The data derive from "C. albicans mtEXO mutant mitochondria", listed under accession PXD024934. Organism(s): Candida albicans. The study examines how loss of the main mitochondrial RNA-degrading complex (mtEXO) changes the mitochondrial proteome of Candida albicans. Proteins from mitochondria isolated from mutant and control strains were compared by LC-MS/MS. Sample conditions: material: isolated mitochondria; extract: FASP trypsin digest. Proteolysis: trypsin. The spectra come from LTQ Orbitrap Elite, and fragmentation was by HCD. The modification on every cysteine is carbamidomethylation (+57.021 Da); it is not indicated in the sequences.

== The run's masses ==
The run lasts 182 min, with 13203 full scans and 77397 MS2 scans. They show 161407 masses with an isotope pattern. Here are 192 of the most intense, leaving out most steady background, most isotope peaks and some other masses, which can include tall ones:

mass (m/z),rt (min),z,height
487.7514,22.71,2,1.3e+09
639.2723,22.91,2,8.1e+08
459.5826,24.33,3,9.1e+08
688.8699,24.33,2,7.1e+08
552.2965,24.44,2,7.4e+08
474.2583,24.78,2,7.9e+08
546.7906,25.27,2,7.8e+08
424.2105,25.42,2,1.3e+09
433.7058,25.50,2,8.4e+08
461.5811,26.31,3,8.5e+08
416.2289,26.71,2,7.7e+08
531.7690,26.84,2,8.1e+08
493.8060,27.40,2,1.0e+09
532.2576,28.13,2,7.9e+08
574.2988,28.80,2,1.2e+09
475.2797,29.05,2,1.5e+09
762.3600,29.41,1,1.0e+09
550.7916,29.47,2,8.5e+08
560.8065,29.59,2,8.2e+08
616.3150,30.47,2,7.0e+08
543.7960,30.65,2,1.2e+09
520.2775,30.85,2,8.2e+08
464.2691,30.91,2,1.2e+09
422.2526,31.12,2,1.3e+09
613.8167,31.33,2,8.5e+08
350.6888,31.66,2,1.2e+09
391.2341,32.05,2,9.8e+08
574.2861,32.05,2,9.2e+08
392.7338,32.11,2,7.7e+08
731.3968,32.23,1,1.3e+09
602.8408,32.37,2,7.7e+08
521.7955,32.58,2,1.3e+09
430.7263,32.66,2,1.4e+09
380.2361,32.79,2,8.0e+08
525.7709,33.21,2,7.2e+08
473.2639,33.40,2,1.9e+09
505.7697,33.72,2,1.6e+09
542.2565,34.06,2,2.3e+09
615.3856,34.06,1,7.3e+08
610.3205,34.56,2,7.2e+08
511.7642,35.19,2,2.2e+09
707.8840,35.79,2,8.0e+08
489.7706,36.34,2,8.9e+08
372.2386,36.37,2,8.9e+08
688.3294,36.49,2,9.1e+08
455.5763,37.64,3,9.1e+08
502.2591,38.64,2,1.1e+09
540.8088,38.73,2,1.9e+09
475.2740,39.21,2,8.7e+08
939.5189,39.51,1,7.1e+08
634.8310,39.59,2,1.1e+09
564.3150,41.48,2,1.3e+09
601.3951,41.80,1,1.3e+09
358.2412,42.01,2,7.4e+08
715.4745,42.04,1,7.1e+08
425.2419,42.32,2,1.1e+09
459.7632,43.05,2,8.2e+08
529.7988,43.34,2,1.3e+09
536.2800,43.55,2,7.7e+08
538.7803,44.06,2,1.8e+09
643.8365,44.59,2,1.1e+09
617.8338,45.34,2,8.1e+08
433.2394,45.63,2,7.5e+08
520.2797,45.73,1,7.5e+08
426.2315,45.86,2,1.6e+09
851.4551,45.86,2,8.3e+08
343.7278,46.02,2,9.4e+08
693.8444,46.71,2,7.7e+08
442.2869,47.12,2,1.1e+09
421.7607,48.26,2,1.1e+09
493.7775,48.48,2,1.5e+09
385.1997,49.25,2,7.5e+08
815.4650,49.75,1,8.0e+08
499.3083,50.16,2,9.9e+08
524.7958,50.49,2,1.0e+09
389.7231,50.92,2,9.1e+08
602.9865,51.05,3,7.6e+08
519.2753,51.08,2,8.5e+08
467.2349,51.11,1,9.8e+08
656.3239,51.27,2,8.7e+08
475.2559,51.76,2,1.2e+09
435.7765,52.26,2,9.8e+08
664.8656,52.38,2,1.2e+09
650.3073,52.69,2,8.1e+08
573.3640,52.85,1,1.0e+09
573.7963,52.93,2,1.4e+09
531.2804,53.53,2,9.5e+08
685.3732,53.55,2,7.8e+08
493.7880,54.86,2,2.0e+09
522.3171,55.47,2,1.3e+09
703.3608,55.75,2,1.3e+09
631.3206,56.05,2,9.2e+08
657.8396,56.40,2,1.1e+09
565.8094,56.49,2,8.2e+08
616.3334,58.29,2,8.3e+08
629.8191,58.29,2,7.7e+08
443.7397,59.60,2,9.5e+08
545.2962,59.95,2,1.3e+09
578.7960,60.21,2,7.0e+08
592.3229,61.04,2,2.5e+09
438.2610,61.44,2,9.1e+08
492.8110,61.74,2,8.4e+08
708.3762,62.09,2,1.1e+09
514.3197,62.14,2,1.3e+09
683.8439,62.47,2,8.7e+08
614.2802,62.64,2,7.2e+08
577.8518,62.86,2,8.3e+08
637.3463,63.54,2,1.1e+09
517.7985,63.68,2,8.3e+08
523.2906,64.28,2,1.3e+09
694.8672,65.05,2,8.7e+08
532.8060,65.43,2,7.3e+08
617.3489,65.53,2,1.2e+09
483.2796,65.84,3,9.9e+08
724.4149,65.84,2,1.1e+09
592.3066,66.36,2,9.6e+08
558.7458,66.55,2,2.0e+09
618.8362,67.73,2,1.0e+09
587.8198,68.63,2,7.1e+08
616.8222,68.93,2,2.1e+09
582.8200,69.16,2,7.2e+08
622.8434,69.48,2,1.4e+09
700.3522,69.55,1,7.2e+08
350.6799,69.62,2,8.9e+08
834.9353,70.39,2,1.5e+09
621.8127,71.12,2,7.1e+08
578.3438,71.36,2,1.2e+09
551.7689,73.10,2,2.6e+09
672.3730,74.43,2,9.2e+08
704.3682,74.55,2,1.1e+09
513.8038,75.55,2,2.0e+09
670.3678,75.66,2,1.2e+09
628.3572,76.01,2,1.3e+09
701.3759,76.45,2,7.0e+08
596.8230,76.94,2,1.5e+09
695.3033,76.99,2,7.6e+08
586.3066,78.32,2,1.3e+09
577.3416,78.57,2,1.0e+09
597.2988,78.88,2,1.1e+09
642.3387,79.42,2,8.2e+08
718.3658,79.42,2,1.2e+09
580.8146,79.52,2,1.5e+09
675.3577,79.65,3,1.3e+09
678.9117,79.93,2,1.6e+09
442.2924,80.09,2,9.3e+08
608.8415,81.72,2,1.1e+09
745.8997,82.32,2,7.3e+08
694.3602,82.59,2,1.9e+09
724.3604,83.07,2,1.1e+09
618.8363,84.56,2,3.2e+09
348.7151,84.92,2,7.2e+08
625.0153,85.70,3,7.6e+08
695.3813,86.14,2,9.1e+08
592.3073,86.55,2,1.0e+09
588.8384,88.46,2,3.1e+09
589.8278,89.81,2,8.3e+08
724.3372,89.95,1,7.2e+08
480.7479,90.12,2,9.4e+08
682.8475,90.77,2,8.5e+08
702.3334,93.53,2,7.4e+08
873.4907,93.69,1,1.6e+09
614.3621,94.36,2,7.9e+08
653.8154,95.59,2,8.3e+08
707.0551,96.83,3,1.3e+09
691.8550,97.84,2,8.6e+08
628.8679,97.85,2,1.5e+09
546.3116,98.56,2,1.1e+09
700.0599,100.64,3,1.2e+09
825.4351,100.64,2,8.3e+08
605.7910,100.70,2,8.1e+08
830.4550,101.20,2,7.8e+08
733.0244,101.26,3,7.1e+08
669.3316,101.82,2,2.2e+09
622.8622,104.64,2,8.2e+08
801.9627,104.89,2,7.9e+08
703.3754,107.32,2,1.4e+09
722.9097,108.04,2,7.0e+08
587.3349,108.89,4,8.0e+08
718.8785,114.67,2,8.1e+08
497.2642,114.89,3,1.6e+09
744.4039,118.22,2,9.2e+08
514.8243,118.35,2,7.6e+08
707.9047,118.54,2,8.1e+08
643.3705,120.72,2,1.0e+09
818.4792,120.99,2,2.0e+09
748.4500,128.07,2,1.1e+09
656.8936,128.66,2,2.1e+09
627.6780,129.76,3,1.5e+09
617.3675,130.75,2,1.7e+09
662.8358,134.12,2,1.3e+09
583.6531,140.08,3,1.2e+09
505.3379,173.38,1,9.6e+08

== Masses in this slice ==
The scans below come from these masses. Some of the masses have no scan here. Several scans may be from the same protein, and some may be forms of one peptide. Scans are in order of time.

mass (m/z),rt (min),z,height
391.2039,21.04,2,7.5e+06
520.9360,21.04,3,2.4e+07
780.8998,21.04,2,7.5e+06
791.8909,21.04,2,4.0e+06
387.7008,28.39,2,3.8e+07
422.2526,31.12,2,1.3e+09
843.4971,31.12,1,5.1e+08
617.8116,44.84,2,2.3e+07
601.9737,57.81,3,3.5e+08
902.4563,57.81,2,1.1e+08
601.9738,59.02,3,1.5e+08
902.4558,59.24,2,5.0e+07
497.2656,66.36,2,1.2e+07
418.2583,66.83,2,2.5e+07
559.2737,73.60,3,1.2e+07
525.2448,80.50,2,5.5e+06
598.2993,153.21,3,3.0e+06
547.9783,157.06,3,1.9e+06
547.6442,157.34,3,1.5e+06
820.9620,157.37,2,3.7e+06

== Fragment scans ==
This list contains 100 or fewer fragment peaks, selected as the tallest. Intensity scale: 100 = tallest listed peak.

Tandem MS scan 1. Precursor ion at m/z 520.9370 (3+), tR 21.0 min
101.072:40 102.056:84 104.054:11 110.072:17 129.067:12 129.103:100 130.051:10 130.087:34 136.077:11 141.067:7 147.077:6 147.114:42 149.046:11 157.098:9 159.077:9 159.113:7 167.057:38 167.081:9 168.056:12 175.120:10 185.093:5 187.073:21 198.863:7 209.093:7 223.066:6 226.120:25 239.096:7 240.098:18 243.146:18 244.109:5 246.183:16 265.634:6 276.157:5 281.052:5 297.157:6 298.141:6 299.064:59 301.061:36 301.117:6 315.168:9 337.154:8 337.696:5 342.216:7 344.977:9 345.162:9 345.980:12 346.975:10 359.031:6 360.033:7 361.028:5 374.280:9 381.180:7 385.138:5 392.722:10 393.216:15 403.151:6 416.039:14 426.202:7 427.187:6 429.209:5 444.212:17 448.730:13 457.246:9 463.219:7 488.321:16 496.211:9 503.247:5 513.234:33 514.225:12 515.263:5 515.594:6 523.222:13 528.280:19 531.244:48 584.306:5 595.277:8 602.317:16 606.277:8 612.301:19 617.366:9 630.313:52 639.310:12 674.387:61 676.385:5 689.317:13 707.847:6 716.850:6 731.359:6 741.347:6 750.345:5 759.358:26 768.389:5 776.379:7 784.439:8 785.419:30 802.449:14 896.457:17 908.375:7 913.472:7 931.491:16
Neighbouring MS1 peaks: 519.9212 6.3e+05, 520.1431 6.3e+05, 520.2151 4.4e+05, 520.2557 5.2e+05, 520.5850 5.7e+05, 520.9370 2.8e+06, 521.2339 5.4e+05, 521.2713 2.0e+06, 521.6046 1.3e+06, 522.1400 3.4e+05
Assignment: KGEESVEQGENKVK
Estimated confidence: near certain
Ions assigned:
101.072	Imm-Q
102.056	Imm-E
129.103	y1-H2O
130.087	y1-NH3
147.114	y1
246.183	y2
297.157	b3-H2O
298.141	b3-NH3
301.117	internal-GEN
315.168	b3
337.696	y6²⁺
342.216	internal-NKV
374.280	y3
392.722	y7-H2O²⁺
393.216	y7-NH3²⁺
403.151	internal-GEES
426.202	b4-H2O
427.187	b4-NH3
429.209	internal-GENK
444.212	b4
457.246	y8-H2O²⁺
488.321	y4
503.247	a5
513.234	b5-H2O
515.263	p-NH3³⁺
515.594	p-NH3³⁺ M+1
531.244	b5
602.317	a6
612.301	b6-H2O
617.366	y5
630.313	b6
674.387	y6
707.847	b13²⁺
716.850	y13²⁺
731.359	a7
741.347	b7-H2O
759.358	b7
784.439	y7-H2O
785.419	y7-NH3
802.449	y7
913.472	y8-H2O
931.491	y8

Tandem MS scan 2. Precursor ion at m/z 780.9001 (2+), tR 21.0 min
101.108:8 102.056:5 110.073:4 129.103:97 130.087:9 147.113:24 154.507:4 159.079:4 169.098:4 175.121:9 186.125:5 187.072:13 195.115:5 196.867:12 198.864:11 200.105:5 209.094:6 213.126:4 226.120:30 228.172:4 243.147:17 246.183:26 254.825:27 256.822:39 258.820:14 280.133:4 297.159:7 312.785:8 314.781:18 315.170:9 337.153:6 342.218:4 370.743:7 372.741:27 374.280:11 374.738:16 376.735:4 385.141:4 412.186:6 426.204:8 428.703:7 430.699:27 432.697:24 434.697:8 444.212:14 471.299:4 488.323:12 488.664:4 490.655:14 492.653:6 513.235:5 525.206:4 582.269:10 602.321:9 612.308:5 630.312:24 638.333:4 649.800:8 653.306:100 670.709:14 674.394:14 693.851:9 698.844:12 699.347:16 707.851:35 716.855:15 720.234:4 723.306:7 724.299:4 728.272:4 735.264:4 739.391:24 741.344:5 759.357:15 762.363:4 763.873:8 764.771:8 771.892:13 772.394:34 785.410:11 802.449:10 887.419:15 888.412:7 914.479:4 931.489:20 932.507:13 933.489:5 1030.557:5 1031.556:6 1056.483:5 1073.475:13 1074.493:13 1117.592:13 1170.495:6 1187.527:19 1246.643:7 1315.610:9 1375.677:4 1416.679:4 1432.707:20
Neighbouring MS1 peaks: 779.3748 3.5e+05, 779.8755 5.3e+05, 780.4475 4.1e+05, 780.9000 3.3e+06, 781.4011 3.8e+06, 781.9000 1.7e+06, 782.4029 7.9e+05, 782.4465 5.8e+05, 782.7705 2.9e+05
The same neutral mass as scan 1, at another charge and at about the same time. Recurring here: scan 1's y1, y2, y3, y4, y6, y7, y8 and y13²⁺.
Assignment: KGEESVEQGENKVK
Estimated confidence: near certain
Ions assigned:
101.108	a1
102.056	Imm-E
129.103	y1-H2O
130.087	y1-NH3
147.113	y1
169.098	b2-NH3
186.125	b2
228.172	y2-H2O
246.183	y2
297.159	b3-H2O
315.170	b3
342.218	internal-NKV
374.280	y3
426.204	b4-H2O
444.212	b4
471.299	y4-NH3
488.323	y4
513.235	b5-H2O
602.321	a6
612.308	b6-H2O
630.312	b6
649.800	b12-NH3²⁺
674.394	y6
698.844	b13-H2O²⁺
699.347	b13-H2O²⁺ M+1
707.851	b13²⁺
716.855	y13²⁺
741.344	b7-H2O
759.357	b7
771.892	p-H2O²⁺
772.394	p-NH3²⁺
802.449	y7
887.419	b8
931.489	y8
1030.557	y9
1031.556	y9 M+1
1073.475	b10
1117.592	y10
1170.495	b11-NH3
1187.527	b11
1246.643	y11
1315.610	b12
1375.677	y12
1432.707	y13

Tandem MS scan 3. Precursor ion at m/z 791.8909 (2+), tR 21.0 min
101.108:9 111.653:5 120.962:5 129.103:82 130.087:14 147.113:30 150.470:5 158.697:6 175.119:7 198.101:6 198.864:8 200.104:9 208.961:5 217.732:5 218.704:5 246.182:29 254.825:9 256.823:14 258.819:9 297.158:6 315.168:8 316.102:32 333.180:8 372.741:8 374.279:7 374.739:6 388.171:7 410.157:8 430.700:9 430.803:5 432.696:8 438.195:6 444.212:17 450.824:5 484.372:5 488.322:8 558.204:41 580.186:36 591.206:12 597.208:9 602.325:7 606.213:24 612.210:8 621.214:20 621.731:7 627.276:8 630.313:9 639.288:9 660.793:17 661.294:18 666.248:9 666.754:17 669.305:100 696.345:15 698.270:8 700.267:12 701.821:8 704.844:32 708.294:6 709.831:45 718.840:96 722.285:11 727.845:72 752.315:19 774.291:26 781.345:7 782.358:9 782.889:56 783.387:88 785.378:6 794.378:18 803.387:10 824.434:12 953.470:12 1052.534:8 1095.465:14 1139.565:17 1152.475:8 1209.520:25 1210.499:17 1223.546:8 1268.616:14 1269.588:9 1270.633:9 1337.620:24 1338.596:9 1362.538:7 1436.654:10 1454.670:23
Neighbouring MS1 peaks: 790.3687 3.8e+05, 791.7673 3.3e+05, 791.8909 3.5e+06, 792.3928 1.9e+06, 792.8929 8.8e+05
Relative to scan 1, the neutral mass is about 21.98 Da heavier. Shared peaks include scan 1's b3, b4, b6, y1, y2, y3 and y4. Moved by the same mass, divided by the ion's charge: scan 1's b13²⁺ to 718.840, y7 to 824.434, y8 to 953.470, y13²⁺ to 727.845.
Assignment: KGEESVEQGENKVK, carrying a sodium ion in place of a proton (+21.982 Da) at an undetermined site
Estimated confidence: very likely
Ions assigned:
101.108	a1
129.103	y1-H2O
130.087	y1-NH3
147.113	y1
246.182	y2
297.158	b3-H2O
315.168	b3
374.279	y3
444.212	b4
488.322	y4
630.313	b6
660.793	b12-NH3²⁺
661.294	b12-NH3²⁺ M+1
669.305	b12²⁺
709.831	b13-H2O²⁺
718.840	b13²⁺
727.845	y13²⁺
782.889	p-H2O²⁺
783.387	p-NH3²⁺
824.434	y7
953.470	y8
1052.534	y9
1095.465	b10
1139.565	y10
1268.616	y11
1454.670	y13

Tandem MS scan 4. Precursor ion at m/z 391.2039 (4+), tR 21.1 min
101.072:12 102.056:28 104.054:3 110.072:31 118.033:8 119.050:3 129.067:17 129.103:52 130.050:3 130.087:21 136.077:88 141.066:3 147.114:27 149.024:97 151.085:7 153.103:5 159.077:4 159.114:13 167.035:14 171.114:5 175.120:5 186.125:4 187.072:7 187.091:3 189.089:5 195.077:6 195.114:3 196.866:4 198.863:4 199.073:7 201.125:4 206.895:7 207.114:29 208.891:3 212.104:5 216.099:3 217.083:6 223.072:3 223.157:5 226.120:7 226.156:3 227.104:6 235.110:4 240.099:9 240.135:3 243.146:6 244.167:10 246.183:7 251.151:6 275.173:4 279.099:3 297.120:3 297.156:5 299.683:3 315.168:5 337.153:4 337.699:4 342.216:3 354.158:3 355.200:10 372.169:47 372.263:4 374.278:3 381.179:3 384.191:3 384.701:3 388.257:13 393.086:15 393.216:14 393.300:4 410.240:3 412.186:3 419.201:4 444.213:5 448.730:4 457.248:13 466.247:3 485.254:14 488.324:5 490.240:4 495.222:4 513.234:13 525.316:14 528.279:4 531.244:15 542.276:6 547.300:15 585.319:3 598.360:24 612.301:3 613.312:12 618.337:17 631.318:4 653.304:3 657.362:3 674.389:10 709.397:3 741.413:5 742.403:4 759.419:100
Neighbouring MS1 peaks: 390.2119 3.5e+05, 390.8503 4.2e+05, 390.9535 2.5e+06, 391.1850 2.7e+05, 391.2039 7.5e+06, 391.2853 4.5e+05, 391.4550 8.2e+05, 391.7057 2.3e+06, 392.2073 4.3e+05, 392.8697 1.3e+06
Assignment: KGEESVEQGENKVK as its M+1 isotope
Estimated confidence: very likely
Ions assigned:
101.072	Imm-Q
102.056	Imm-E
129.103	y1-H2O
130.087	y1-NH3
147.114	y1
186.125	b2
246.183	y2
297.156	b3-H2O
315.168	b3
337.699	y6²⁺
374.278	y3
393.216	y7-NH3²⁺
444.213	b4
457.248	y8-H2O²⁺
466.247	y8²⁺
488.324	y4
513.234	b5-H2O
531.244	b5
612.301	b6-H2O
657.362	y6-NH3
674.389	y6

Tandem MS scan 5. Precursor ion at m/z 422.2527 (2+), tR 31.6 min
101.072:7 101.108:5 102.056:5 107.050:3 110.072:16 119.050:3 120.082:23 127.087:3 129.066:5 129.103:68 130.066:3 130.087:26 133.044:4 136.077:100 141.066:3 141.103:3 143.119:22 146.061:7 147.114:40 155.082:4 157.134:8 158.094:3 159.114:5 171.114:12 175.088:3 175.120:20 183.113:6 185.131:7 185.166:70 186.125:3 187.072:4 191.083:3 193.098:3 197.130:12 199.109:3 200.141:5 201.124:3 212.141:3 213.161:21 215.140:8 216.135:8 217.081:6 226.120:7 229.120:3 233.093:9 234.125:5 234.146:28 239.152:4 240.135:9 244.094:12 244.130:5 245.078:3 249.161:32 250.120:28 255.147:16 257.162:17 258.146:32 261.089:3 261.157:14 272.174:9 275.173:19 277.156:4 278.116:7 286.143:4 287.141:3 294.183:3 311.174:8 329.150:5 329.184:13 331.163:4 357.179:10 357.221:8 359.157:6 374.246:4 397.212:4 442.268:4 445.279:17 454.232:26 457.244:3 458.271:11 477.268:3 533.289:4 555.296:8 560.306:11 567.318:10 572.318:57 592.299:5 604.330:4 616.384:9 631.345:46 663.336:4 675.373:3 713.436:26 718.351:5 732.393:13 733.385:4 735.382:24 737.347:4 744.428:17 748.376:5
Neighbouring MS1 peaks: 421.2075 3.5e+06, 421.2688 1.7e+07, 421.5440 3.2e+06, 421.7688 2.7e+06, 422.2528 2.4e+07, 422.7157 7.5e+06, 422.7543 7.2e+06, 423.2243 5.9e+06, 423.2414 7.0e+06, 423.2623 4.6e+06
Assignment: VLADGIQK
Estimated confidence: near certain
Ions assigned:
101.072	Imm-Q
101.108	Imm-K
129.103	y1-H2O
130.087	y1-NH3
147.114	y1
185.166	a2
213.161	b2
244.094	internal-ADG
257.162	y2-H2O
258.146	y2-NH3
275.173	y2
286.143	internal-DGI
357.179	internal-LADG
445.279	y4
560.306	y5
631.345	y6
744.428	y7

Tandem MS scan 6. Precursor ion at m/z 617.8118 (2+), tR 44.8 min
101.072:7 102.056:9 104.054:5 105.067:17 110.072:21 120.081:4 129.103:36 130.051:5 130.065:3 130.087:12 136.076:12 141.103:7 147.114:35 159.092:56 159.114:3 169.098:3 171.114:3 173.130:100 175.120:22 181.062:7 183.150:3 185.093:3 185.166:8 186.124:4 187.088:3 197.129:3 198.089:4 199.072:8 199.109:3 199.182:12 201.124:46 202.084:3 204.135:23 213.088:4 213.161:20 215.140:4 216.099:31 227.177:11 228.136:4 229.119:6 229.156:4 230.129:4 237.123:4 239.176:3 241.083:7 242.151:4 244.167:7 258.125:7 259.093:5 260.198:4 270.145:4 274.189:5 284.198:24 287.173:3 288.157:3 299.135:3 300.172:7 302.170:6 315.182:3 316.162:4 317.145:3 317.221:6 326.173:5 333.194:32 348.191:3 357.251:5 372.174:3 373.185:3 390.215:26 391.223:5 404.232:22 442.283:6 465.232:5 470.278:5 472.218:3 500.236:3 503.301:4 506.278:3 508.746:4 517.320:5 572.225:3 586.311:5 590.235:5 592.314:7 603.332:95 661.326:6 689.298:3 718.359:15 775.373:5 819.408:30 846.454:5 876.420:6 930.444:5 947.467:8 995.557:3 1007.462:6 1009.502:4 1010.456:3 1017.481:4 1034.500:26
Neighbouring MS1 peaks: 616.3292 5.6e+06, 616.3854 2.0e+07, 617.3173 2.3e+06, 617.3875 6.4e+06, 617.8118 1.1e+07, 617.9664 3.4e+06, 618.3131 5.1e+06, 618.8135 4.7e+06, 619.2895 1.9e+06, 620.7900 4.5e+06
Assignment: SLSQTDPTMVR
Estimated confidence: near certain
Ions assigned:
101.072	Imm-Q
104.054	Imm-M
173.130	a2
175.120	y1
201.124	b2
270.145	b3-H2O
274.189	y2
288.157	b3
299.135	internal-SQT-H2O
302.170	y5²⁺
317.145	internal-SQT
465.232	y8-H2O²⁺
500.236	b5-NH3
506.278	y4
508.746	y9-H2O²⁺
586.311	y5-NH3
603.332	y5
718.359	y6
819.408	y7
930.444	y8-NH3
947.467	y8
1017.481	y9-NH3
1034.500	y9

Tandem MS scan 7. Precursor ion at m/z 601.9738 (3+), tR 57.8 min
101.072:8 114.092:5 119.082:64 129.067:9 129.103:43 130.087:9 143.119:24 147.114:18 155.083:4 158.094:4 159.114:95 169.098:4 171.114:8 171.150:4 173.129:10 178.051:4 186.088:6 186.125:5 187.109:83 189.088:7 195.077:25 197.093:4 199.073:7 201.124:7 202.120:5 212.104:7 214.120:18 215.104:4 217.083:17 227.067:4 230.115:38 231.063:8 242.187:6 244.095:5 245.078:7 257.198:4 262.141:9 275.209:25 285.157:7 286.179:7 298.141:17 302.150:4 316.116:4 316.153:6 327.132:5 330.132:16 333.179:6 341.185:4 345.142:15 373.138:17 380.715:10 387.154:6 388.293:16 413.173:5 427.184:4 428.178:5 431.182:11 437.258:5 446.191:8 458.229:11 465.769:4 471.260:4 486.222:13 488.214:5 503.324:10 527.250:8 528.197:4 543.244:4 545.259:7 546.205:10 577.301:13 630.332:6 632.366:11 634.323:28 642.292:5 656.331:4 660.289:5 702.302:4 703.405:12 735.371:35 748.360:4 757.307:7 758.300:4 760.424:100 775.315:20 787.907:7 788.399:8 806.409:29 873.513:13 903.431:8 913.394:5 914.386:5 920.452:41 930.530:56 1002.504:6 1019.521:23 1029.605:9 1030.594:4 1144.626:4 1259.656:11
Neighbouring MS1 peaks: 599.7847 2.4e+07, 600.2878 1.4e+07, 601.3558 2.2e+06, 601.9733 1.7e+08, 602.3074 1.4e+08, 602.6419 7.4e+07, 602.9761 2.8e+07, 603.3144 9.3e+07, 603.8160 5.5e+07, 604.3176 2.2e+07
Assignment: TQDTVDDVGIGAEDIKK
Estimated confidence: near certain
Ions assigned:
101.072	Imm-Q
129.103	y1-H2O
130.087	y1-NH3
147.114	y1
202.120	a2
212.104	b2-H2O
230.115	b2
257.198	y2-H2O
275.209	y2
298.141	internal-DTV-H2O
316.116	internal-AED
316.153	internal-DTV
327.132	b3-H2O
330.132	internal-VDD
345.142	b3
373.138	internal-GAED
380.715	y7²⁺
387.154	internal-DDVG
388.293	y3
428.178	b4-H2O
431.182	internal-DTVD
437.258	y8²⁺
446.191	b4
465.769	y9²⁺
503.324	y4
527.250	b5-H2O
545.259	b5
630.332	y12²⁺
632.366	y5
660.289	b6
703.405	y6
757.307	b7-H2O
760.424	y7
775.315	b7
787.907	y15²⁺
873.513	y8
913.394	b9-H2O
914.386	b9-NH3
930.530	y9
1029.605	y10
1144.626	y11
1259.656	y12

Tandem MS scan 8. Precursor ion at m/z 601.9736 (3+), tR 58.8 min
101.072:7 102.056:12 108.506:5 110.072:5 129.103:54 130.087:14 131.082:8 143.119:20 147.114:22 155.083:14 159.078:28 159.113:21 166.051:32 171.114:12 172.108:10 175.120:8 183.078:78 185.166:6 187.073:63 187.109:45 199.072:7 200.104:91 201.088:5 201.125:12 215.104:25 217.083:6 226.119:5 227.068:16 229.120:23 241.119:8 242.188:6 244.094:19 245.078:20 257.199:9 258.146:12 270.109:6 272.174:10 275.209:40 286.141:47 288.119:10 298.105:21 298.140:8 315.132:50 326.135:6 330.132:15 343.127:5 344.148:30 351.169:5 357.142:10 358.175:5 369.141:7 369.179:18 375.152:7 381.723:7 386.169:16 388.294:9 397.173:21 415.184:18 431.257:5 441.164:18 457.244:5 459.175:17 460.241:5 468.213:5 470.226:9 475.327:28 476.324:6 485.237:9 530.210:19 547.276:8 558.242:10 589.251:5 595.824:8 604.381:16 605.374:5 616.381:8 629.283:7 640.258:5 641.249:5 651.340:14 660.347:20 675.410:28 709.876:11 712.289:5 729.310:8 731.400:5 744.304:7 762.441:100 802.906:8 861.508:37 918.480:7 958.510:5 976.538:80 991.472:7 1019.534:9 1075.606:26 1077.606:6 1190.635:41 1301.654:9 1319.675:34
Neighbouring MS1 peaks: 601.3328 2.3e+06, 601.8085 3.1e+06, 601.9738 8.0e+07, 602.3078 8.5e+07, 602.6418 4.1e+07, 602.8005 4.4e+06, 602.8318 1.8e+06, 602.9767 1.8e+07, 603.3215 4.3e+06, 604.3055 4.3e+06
Assignment: AQDAVEDVDVSAESIKK
Estimated confidence: near certain
Ions assigned:
101.072	Imm-Q
102.056	Imm-E
129.103	y1-H2O
130.087	y1-NH3
131.082	internal-SA-CO
143.119	internal-AV-CO
147.114	y1
159.078	internal-SA
159.113	internal-VS-CO
171.114	internal-AV
172.108	a2
183.078	b2-NH3
187.073	internal-DA
187.109	internal-VS
199.072	internal-ES-H2O
200.104	b2
201.088	internal-AE
201.125	internal-SI
215.104	internal-DV
217.083	internal-ES
227.068	internal-ED-H2O
229.120	internal-VE
242.188	internal-IK
244.094	internal-QD
245.078	internal-ED
257.199	y2-H2O
258.146	internal-VSA
270.109	internal-SAE-H2O
275.209	y2
286.141	internal-DAV
288.119	internal-SAE
298.105	b3-NH3
315.132	b3
326.135	internal-VED-H2O
330.132	internal-DVD
344.148	internal-VED
358.175	a4
369.141	b4-NH3
375.152	internal-SAES
381.723	y7²⁺
386.169	b4
388.294	y3
415.184	internal-DAVE
431.257	y8²⁺
457.244	a5
459.175	internal-EDVD
468.213	b5-NH3
475.327	y4
485.237	b5
595.824	y11²⁺
651.340	y12-H2O²⁺
660.347	y12²⁺
675.410	y6
709.876	y13²⁺
712.289	b7-NH3
729.310	b7
762.441	y7
802.906	y15²⁺
861.508	y8
976.538	y9
1075.606	y10
1190.635	y11
1301.654	y12-H2O
1319.675	y12

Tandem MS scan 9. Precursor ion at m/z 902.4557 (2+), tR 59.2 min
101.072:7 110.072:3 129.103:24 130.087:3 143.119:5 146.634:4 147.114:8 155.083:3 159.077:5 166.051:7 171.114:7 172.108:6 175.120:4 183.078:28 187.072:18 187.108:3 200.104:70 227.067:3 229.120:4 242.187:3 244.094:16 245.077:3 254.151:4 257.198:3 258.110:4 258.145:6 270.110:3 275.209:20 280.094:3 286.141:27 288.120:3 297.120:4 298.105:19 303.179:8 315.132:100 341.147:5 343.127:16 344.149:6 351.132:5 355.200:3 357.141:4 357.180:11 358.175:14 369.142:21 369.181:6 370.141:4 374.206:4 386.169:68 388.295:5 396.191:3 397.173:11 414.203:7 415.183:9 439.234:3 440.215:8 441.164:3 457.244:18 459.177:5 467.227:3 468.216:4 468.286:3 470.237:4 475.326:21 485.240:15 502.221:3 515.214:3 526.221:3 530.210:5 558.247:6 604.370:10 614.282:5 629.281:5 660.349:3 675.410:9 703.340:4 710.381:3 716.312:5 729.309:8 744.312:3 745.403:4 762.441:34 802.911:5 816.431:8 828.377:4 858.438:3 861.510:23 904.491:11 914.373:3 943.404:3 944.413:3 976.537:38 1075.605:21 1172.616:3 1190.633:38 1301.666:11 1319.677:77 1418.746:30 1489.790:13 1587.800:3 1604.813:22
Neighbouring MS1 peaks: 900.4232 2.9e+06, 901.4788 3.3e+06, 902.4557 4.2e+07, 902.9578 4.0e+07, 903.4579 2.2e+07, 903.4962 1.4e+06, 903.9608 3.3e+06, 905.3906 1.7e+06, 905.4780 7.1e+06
Same neutral mass as scan 8, in a different charge state and at about the same time. The peaks in common include that scan's y7, y8, y9, y10, y11, y12, y12²⁺ and y15²⁺.
Assignment: AQDAVEDVDVSAESIKK
Estimated confidence: near certain
Ions assigned:
101.072	Imm-Q
129.103	y1-H2O
130.087	y1-NH3
143.119	internal-AV-CO
147.114	y1
159.077	internal-SA
171.114	internal-AV
172.108	a2
183.078	b2-NH3
187.072	internal-DA
187.108	internal-VS
200.104	b2
227.067	internal-ED-H2O
229.120	internal-VE
242.187	internal-IK
244.094	internal-QD
245.077	internal-ED
257.198	y2-H2O
258.145	internal-VSA
270.110	internal-SAE-H2O
275.209	y2
286.141	internal-DAV
288.120	internal-SAE
297.120	b3-H2O
298.105	b3-NH3
315.132	b3
344.149	internal-VED
358.175	a4
369.142	b4-NH3
386.169	b4
388.295	y3
414.203	internal-QDAV
415.183	internal-DAVE
457.244	a5
459.177	internal-EDVD
467.227	b5-H2O
468.216	b5-NH3
475.326	y4
485.240	b5
604.370	y5
614.282	b6
660.349	y12²⁺
675.410	y6
729.309	b7
762.441	y7
802.911	y15²⁺
828.377	b8
861.510	y8
943.404	b9
944.413	b9 M+1
976.537	y9
1075.605	y10
1172.616	y11-H2O
1190.633	y11
1301.666	y12-H2O
1319.677	y12
1418.746	y13
1489.790	y14
1604.813	y15

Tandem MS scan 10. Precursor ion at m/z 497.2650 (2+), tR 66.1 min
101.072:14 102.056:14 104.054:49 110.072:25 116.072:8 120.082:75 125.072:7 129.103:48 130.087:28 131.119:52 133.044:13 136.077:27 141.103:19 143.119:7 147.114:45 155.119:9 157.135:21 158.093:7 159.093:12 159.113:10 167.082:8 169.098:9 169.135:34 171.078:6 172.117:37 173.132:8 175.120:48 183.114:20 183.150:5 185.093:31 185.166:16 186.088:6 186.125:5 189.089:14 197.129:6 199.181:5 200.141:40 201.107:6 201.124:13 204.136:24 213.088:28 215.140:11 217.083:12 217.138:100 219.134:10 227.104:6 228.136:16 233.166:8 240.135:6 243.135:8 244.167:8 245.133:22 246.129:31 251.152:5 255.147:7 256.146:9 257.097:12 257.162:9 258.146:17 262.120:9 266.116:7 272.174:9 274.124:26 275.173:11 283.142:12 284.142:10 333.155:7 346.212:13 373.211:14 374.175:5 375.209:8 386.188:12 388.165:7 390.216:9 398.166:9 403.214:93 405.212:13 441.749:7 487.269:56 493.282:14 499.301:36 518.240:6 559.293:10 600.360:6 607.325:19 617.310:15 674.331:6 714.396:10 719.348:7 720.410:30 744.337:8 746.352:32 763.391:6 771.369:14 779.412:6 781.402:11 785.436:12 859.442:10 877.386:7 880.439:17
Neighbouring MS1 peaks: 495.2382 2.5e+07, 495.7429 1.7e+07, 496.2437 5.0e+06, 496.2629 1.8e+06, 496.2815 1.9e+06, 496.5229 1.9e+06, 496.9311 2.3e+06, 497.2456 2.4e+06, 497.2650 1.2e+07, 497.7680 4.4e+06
Assignment: LCINFAQK
Estimated confidence: near certain
Ions assigned:
101.072	Imm-Q
120.082	Imm-F
129.103	y1-H2O
130.087	y1-NH3
133.044	Imm-C(cam)
147.114	y1
246.129	a2
257.162	y2-H2O
258.146	y2-NH3
274.124	b2
275.173	y2
346.212	y3
493.282	y4
607.325	y5
720.410	y6
880.439	y7

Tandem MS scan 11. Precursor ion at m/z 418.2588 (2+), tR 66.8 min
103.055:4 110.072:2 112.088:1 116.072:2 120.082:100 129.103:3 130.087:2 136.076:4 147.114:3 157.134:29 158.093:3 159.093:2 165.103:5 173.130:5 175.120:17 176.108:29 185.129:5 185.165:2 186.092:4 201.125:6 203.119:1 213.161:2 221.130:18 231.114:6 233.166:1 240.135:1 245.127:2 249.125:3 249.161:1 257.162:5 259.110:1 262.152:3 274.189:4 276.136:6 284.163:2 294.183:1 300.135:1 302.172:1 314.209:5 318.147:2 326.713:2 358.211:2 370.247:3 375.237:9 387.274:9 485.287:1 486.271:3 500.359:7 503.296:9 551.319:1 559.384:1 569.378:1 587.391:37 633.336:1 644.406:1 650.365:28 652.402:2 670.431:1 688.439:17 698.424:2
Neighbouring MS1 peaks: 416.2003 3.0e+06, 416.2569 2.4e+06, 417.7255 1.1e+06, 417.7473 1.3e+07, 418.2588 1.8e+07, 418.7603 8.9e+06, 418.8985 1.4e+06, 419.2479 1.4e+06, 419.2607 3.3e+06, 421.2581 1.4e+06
Assignment: FTSLLVR
Estimated confidence: near certain
Ions assigned:
112.088	Imm-R-NH3
120.082	Imm-F
158.093	y1-NH3
173.130	internal-SL-CO
175.120	y1
185.165	internal-LV-CO
201.125	internal-SL
213.161	internal-LV
221.130	a2
231.114	b2-H2O
249.125	b2
257.162	y2-NH3
274.189	y2
284.163	internal-TSL-H2O
302.172	internal-TSL
314.209	internal-SLL
318.147	b3-H2O
370.247	y3-NH3
387.274	y3
500.359	y4
569.378	y5-H2O
587.391	y5
670.431	y6-H2O
688.439	y6

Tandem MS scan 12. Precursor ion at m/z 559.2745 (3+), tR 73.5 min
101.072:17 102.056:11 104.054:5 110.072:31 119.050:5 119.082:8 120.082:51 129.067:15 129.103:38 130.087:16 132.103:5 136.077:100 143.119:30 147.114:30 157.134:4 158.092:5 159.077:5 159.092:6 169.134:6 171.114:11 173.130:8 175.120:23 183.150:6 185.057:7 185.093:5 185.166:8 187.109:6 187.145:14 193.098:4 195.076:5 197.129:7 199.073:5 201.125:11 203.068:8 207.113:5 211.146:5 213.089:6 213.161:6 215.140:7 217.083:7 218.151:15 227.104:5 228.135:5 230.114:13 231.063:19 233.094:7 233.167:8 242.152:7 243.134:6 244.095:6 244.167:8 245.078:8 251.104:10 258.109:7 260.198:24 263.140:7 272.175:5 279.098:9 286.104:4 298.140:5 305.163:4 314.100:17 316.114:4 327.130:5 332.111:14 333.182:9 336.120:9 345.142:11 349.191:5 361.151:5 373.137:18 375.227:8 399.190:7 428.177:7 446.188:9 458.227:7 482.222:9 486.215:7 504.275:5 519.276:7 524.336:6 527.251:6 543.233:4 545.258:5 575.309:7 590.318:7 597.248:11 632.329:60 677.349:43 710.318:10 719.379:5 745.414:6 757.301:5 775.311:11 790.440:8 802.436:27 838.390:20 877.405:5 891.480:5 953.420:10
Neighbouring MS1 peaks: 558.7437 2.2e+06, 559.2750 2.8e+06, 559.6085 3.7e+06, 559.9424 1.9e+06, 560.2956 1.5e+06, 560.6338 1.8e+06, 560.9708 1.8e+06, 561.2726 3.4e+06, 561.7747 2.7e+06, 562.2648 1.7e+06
Against scan 7, this peptide measures about 128.10 Da lighter. Recurring here: that scan's b2, b3, b4, b5, b7 and y1. Moved by the same mass: that scan's y3 to 260.198 (y2 here), y4 to 375.227 (y3 here), y5 to 504.275 (y4 here), y6 to 575.309 (y5 here), y7 to 632.329 (y6 here).
Assignment: TQDTVDDVGIGAEDIK
Estimated confidence: near certain
Ions assigned:
101.072	Imm-Q
102.056	Imm-E
129.103	y1-H2O
130.087	y1-NH3
147.114	y1
213.089	b2-NH3
228.135	internal-GIG
230.114	b2
242.152	internal-IGA
258.109	internal-GAE
260.198	y2
316.114	internal-AED
327.130	b3-H2O
345.142	b3
373.137	internal-GAED
375.227	y3
428.177	b4-H2O
446.188	b4
504.275	y4
527.251	b5-H2O
545.258	b5
575.309	y5
632.329	y6
745.414	y7
757.301	b7-H2O
775.311	b7
802.436	y8
Probable second peptide in the scan: YDGALDCFR, 2+, precursor 558.74. Ions: y1 175.120, b2 279.098, b3 336.120, y3 482.222, y4 597.248, y7 838.390, y8 953.420

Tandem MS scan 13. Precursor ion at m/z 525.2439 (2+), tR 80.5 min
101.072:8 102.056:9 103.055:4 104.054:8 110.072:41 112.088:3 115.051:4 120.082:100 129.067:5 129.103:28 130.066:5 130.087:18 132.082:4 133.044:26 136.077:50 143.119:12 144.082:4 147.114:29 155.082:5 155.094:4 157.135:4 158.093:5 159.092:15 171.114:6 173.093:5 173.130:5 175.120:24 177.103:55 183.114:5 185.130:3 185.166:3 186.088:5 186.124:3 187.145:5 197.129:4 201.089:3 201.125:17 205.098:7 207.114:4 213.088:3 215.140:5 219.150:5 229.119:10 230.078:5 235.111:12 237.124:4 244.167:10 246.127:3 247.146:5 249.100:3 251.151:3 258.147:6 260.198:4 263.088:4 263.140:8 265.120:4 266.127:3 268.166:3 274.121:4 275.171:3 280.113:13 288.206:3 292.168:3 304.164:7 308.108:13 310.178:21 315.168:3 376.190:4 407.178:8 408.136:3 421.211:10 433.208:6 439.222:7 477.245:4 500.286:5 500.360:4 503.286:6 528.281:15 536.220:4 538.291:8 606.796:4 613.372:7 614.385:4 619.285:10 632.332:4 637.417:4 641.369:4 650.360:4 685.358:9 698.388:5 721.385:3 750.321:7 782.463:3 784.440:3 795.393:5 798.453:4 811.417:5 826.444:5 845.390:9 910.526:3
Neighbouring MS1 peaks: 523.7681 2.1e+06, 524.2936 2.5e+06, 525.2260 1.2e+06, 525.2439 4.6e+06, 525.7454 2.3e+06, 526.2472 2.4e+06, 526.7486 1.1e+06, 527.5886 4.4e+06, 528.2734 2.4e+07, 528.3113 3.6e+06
Assignment: GFCFVEYK
Estimated confidence: near certain
Ions assigned:
102.056	Imm-E
120.082	Imm-F
129.103	y1-H2O
130.087	y1-NH3
133.044	Imm-C(cam)
136.077	Imm-Y
147.114	y1
177.103	a2
205.098	b2
292.168	y2-H2O
310.178	y2
376.190	internal-FVE
407.178	internal-CFV
421.211	y3-H2O
439.222	y3
536.220	internal-CFVE
538.291	y4
685.358	y5
845.390	y6
Probable second peptide in the scan: RLEEIGQMWEER, 3+, precursor 525.93. Ions: y1 175.120, y2 304.164, y3 433.208, b4 528.281, y4 619.285, b5 641.369, b6 698.388, b7 826.444

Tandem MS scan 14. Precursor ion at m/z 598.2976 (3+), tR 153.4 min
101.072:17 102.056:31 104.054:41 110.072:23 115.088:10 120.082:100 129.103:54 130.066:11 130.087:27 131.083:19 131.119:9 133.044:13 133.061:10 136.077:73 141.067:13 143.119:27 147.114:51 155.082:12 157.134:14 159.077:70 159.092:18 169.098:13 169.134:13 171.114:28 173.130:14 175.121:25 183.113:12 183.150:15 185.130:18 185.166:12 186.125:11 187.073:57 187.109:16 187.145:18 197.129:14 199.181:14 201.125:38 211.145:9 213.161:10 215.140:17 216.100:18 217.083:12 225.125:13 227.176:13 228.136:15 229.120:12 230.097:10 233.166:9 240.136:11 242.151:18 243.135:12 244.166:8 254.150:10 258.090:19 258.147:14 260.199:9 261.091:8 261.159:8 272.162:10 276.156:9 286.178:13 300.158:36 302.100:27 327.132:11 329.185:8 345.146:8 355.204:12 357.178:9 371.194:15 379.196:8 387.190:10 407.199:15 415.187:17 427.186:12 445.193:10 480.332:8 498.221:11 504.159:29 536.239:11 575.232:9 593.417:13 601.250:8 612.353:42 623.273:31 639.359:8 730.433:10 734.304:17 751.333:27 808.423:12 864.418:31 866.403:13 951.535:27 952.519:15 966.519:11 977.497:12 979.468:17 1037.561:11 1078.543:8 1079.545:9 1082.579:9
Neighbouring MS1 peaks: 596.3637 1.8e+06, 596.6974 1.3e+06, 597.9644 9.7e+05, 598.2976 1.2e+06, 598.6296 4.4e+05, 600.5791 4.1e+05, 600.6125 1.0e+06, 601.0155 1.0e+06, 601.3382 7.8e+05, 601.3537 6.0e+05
Assignment: DALADDITLLQSEMEK as its M+1 isotope
Estimated confidence: near certain
Ions assigned:
101.072	Imm-Q
102.056	Imm-E
104.054	Imm-M
129.103	y1-H2O
130.066	y2-NH3²⁺
130.087	y1-NH3
147.114	y1
159.077	a2
187.073	b2
258.147	y2-H2O
272.162	a3
276.156	y2
300.158	b3
302.100	internal-ADD
329.185	internal-LQS
371.194	b4
407.199	y3
415.187	internal-LADD
445.193	internal-DDIT
536.239	y4
601.250	b6
623.273	y5
734.304	y6-NH3
751.333	y6
864.418	y7
977.497	y8
1078.543	y9
1079.545	y9 M+1

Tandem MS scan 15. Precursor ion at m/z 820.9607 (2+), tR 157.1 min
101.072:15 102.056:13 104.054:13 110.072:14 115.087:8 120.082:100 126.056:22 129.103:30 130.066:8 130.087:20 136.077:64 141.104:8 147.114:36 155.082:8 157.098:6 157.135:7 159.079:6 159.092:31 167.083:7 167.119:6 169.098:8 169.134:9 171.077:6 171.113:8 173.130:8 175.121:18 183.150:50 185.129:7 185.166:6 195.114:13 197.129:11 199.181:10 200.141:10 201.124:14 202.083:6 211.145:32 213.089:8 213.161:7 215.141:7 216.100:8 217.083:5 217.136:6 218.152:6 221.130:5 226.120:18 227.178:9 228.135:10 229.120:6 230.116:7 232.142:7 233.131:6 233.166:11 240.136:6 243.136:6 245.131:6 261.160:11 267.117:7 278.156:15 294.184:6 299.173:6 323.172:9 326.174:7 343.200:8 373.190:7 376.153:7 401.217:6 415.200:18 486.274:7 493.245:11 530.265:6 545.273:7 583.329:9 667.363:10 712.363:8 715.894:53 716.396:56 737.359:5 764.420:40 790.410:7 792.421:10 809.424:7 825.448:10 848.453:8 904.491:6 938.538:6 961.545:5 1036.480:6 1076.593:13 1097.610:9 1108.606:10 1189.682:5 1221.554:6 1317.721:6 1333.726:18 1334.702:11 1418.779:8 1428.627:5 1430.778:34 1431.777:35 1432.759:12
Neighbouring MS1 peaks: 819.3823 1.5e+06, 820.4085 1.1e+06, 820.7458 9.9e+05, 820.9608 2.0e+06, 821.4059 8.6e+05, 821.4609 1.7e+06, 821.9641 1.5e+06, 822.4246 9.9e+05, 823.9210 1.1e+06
Assignment: IPPPQFIELLSQMK
Estimated confidence: near certain
Ions assigned:
101.072	Imm-Q
102.056	Imm-E
104.054	Imm-M
120.082	Imm-F
129.103	y1-H2O
130.087	y1-NH3
147.114	y1
183.150	a2
211.145	b2
278.156	y2
323.172	internal-PPQ
373.190	internal-PQF
486.274	internal-PQFI
493.245	y4
583.329	internal-PPQFI
667.363	y11²⁺
715.894	y12²⁺
716.396	y12²⁺ M+1
764.420	y13²⁺
848.453	y7
904.491	b8-H2O
961.545	y8
1108.606	y9
1333.726	y11
1430.778	y12
1431.777	y12 M+1

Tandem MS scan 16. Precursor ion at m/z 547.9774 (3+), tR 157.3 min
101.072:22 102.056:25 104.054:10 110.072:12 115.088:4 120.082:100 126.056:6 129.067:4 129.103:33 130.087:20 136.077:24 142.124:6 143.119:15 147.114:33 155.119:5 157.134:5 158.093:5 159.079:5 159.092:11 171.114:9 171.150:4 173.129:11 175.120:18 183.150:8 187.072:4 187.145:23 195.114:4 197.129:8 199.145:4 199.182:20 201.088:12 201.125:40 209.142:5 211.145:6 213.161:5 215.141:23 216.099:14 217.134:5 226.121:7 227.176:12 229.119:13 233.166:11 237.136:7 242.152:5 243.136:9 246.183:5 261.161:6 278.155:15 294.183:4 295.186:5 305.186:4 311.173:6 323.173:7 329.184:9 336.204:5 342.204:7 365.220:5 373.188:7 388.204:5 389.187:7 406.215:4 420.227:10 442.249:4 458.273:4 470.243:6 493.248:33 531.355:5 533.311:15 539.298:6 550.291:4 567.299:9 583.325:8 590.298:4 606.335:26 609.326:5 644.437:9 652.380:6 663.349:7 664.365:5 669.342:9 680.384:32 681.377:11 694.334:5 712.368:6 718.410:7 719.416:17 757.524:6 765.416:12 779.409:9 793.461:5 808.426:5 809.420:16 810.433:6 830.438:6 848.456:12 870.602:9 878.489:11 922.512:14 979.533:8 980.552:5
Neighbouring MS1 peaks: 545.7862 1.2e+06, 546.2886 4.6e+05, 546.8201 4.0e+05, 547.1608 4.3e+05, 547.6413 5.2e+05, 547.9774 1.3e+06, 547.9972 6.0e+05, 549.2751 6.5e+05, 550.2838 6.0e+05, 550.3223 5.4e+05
Assignment: IPPPQFIELLSQMK as its M+1 isotope
Estimated confidence: near certain
Ions assigned:
101.072	Imm-Q
102.056	Imm-E
104.054	Imm-M
120.082	Imm-F
129.103	y1-H2O
130.087	y1-NH3
147.114	y1
183.150	a2
211.145	b2
278.155	y2
311.173	internal-LSQ-H2O
323.173	internal-PPQ
329.184	internal-LSQ
373.188	internal-PQF
388.204	y3-H2O
389.187	y3-NH3
406.215	y3
420.227	internal-PPPQ
470.243	internal-PPQF
493.248	y4
533.311	b5
567.299	internal-PPPQF
583.325	internal-PPQFI
606.335	y5
663.349	b6-NH3
680.384	b6
712.368	internal-PPQFIE
719.416	y6
793.461	b7
830.438	y7-H2O
848.456	y7
922.512	b8

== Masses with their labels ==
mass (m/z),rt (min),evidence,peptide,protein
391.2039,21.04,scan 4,KGEESVEQGENKVK as its M+1 isotope,Hinge domain of cleavage stimulation factor subunit 2 family protein (A0A8H6BVK0)
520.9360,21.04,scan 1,KGEESVEQGENKVK,Hinge domain of cleavage stimulation factor subunit 2 family protein (A0A8H6BVK0)
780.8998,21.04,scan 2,KGEESVEQGENKVK,Hinge domain of cleavage stimulation factor subunit 2 family protein (A0A8H6BVK0)
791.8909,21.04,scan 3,KGEESVEQGENKVK + a sodium ion in place of a proton (+21.982 Da) (site open),Hinge domain of cleavage stimulation factor subunit 2 family protein (A0A8H6BVK0)
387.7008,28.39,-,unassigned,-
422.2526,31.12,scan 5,VLADGIQK,Hinge domain of cleavage stimulation factor subunit 2 family protein (A0A8H6BVK0)
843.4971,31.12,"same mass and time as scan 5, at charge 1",VLADGIQK,Hinge domain of cleavage stimulation factor subunit 2 family protein (A0A8H6BVK0)
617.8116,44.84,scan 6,SLSQTDPTMVR,Hinge domain of cleavage stimulation factor subunit 2 family protein (A0A8H6BVK0)
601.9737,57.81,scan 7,TQDTVDDVGIGAEDIKK,Hinge domain of cleavage stimulation factor subunit 2 family protein (A0A8H6BVK0)
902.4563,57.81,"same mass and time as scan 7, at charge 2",TQDTVDDVGIGAEDIKK,Hinge domain of cleavage stimulation factor subunit 2 family protein (A0A8H6BVK0)
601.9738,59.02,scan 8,AQDAVEDVDVSAESIKK,Hinge domain of cleavage stimulation factor subunit 2 family protein (A0A8H6BVK0)
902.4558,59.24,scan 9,AQDAVEDVDVSAESIKK,Hinge domain of cleavage stimulation factor subunit 2 family protein (A0A8H6BVK0)
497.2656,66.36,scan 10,LCINFAQK,OPA3-like protein (Q5AEE2)
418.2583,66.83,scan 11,FTSLLVR,OPA3-like protein (Q5AEE2)
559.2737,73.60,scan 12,TQDTVDDVGIGAEDIK,Hinge domain of cleavage stimulation factor subunit 2 family protein (A0A8H6BVK0)
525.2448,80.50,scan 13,GFCFVEYK,Hinge domain of cleavage stimulation factor subunit 2 family protein (A0A8H6BVK0)
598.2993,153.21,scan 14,DALADDITLLQSEMEK as its M+1 isotope,OPA3-like protein (Q5AEE2)
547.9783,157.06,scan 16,IPPPQFIELLSQMK as its M+1 isotope,Hinge domain of cleavage stimulation factor subunit 2 family protein (A0A8H6BVK0)
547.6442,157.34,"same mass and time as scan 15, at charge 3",IPPPQFIELLSQMK,Hinge domain of cleavage stimulation factor subunit 2 family protein (A0A8H6BVK0)
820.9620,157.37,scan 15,IPPPQFIELLSQMK,Hinge domain of cleavage stimulation factor subunit 2 family protein (A0A8H6BVK0)

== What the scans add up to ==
- Scans 1, 2, 3, 4, 5, 6, 7, 8, 9, 12, 13, 15 and 16: 8 peptides of Hinge domain of cleavage stimulation factor subunit 2 family protein (FOB64_003970, A0A8H6BVK0). These scans cover residues 49-56, 178-202, 370-383, 396-420 and 440-456 of its 589 residues.
- Scans 10, 11 and 14: 3 peptides of OPA3-like protein (CAALFM_C303270WA, Q5AEE2). These scans cover residues 8-14, 37-44 and 109-124 of its 151 residues.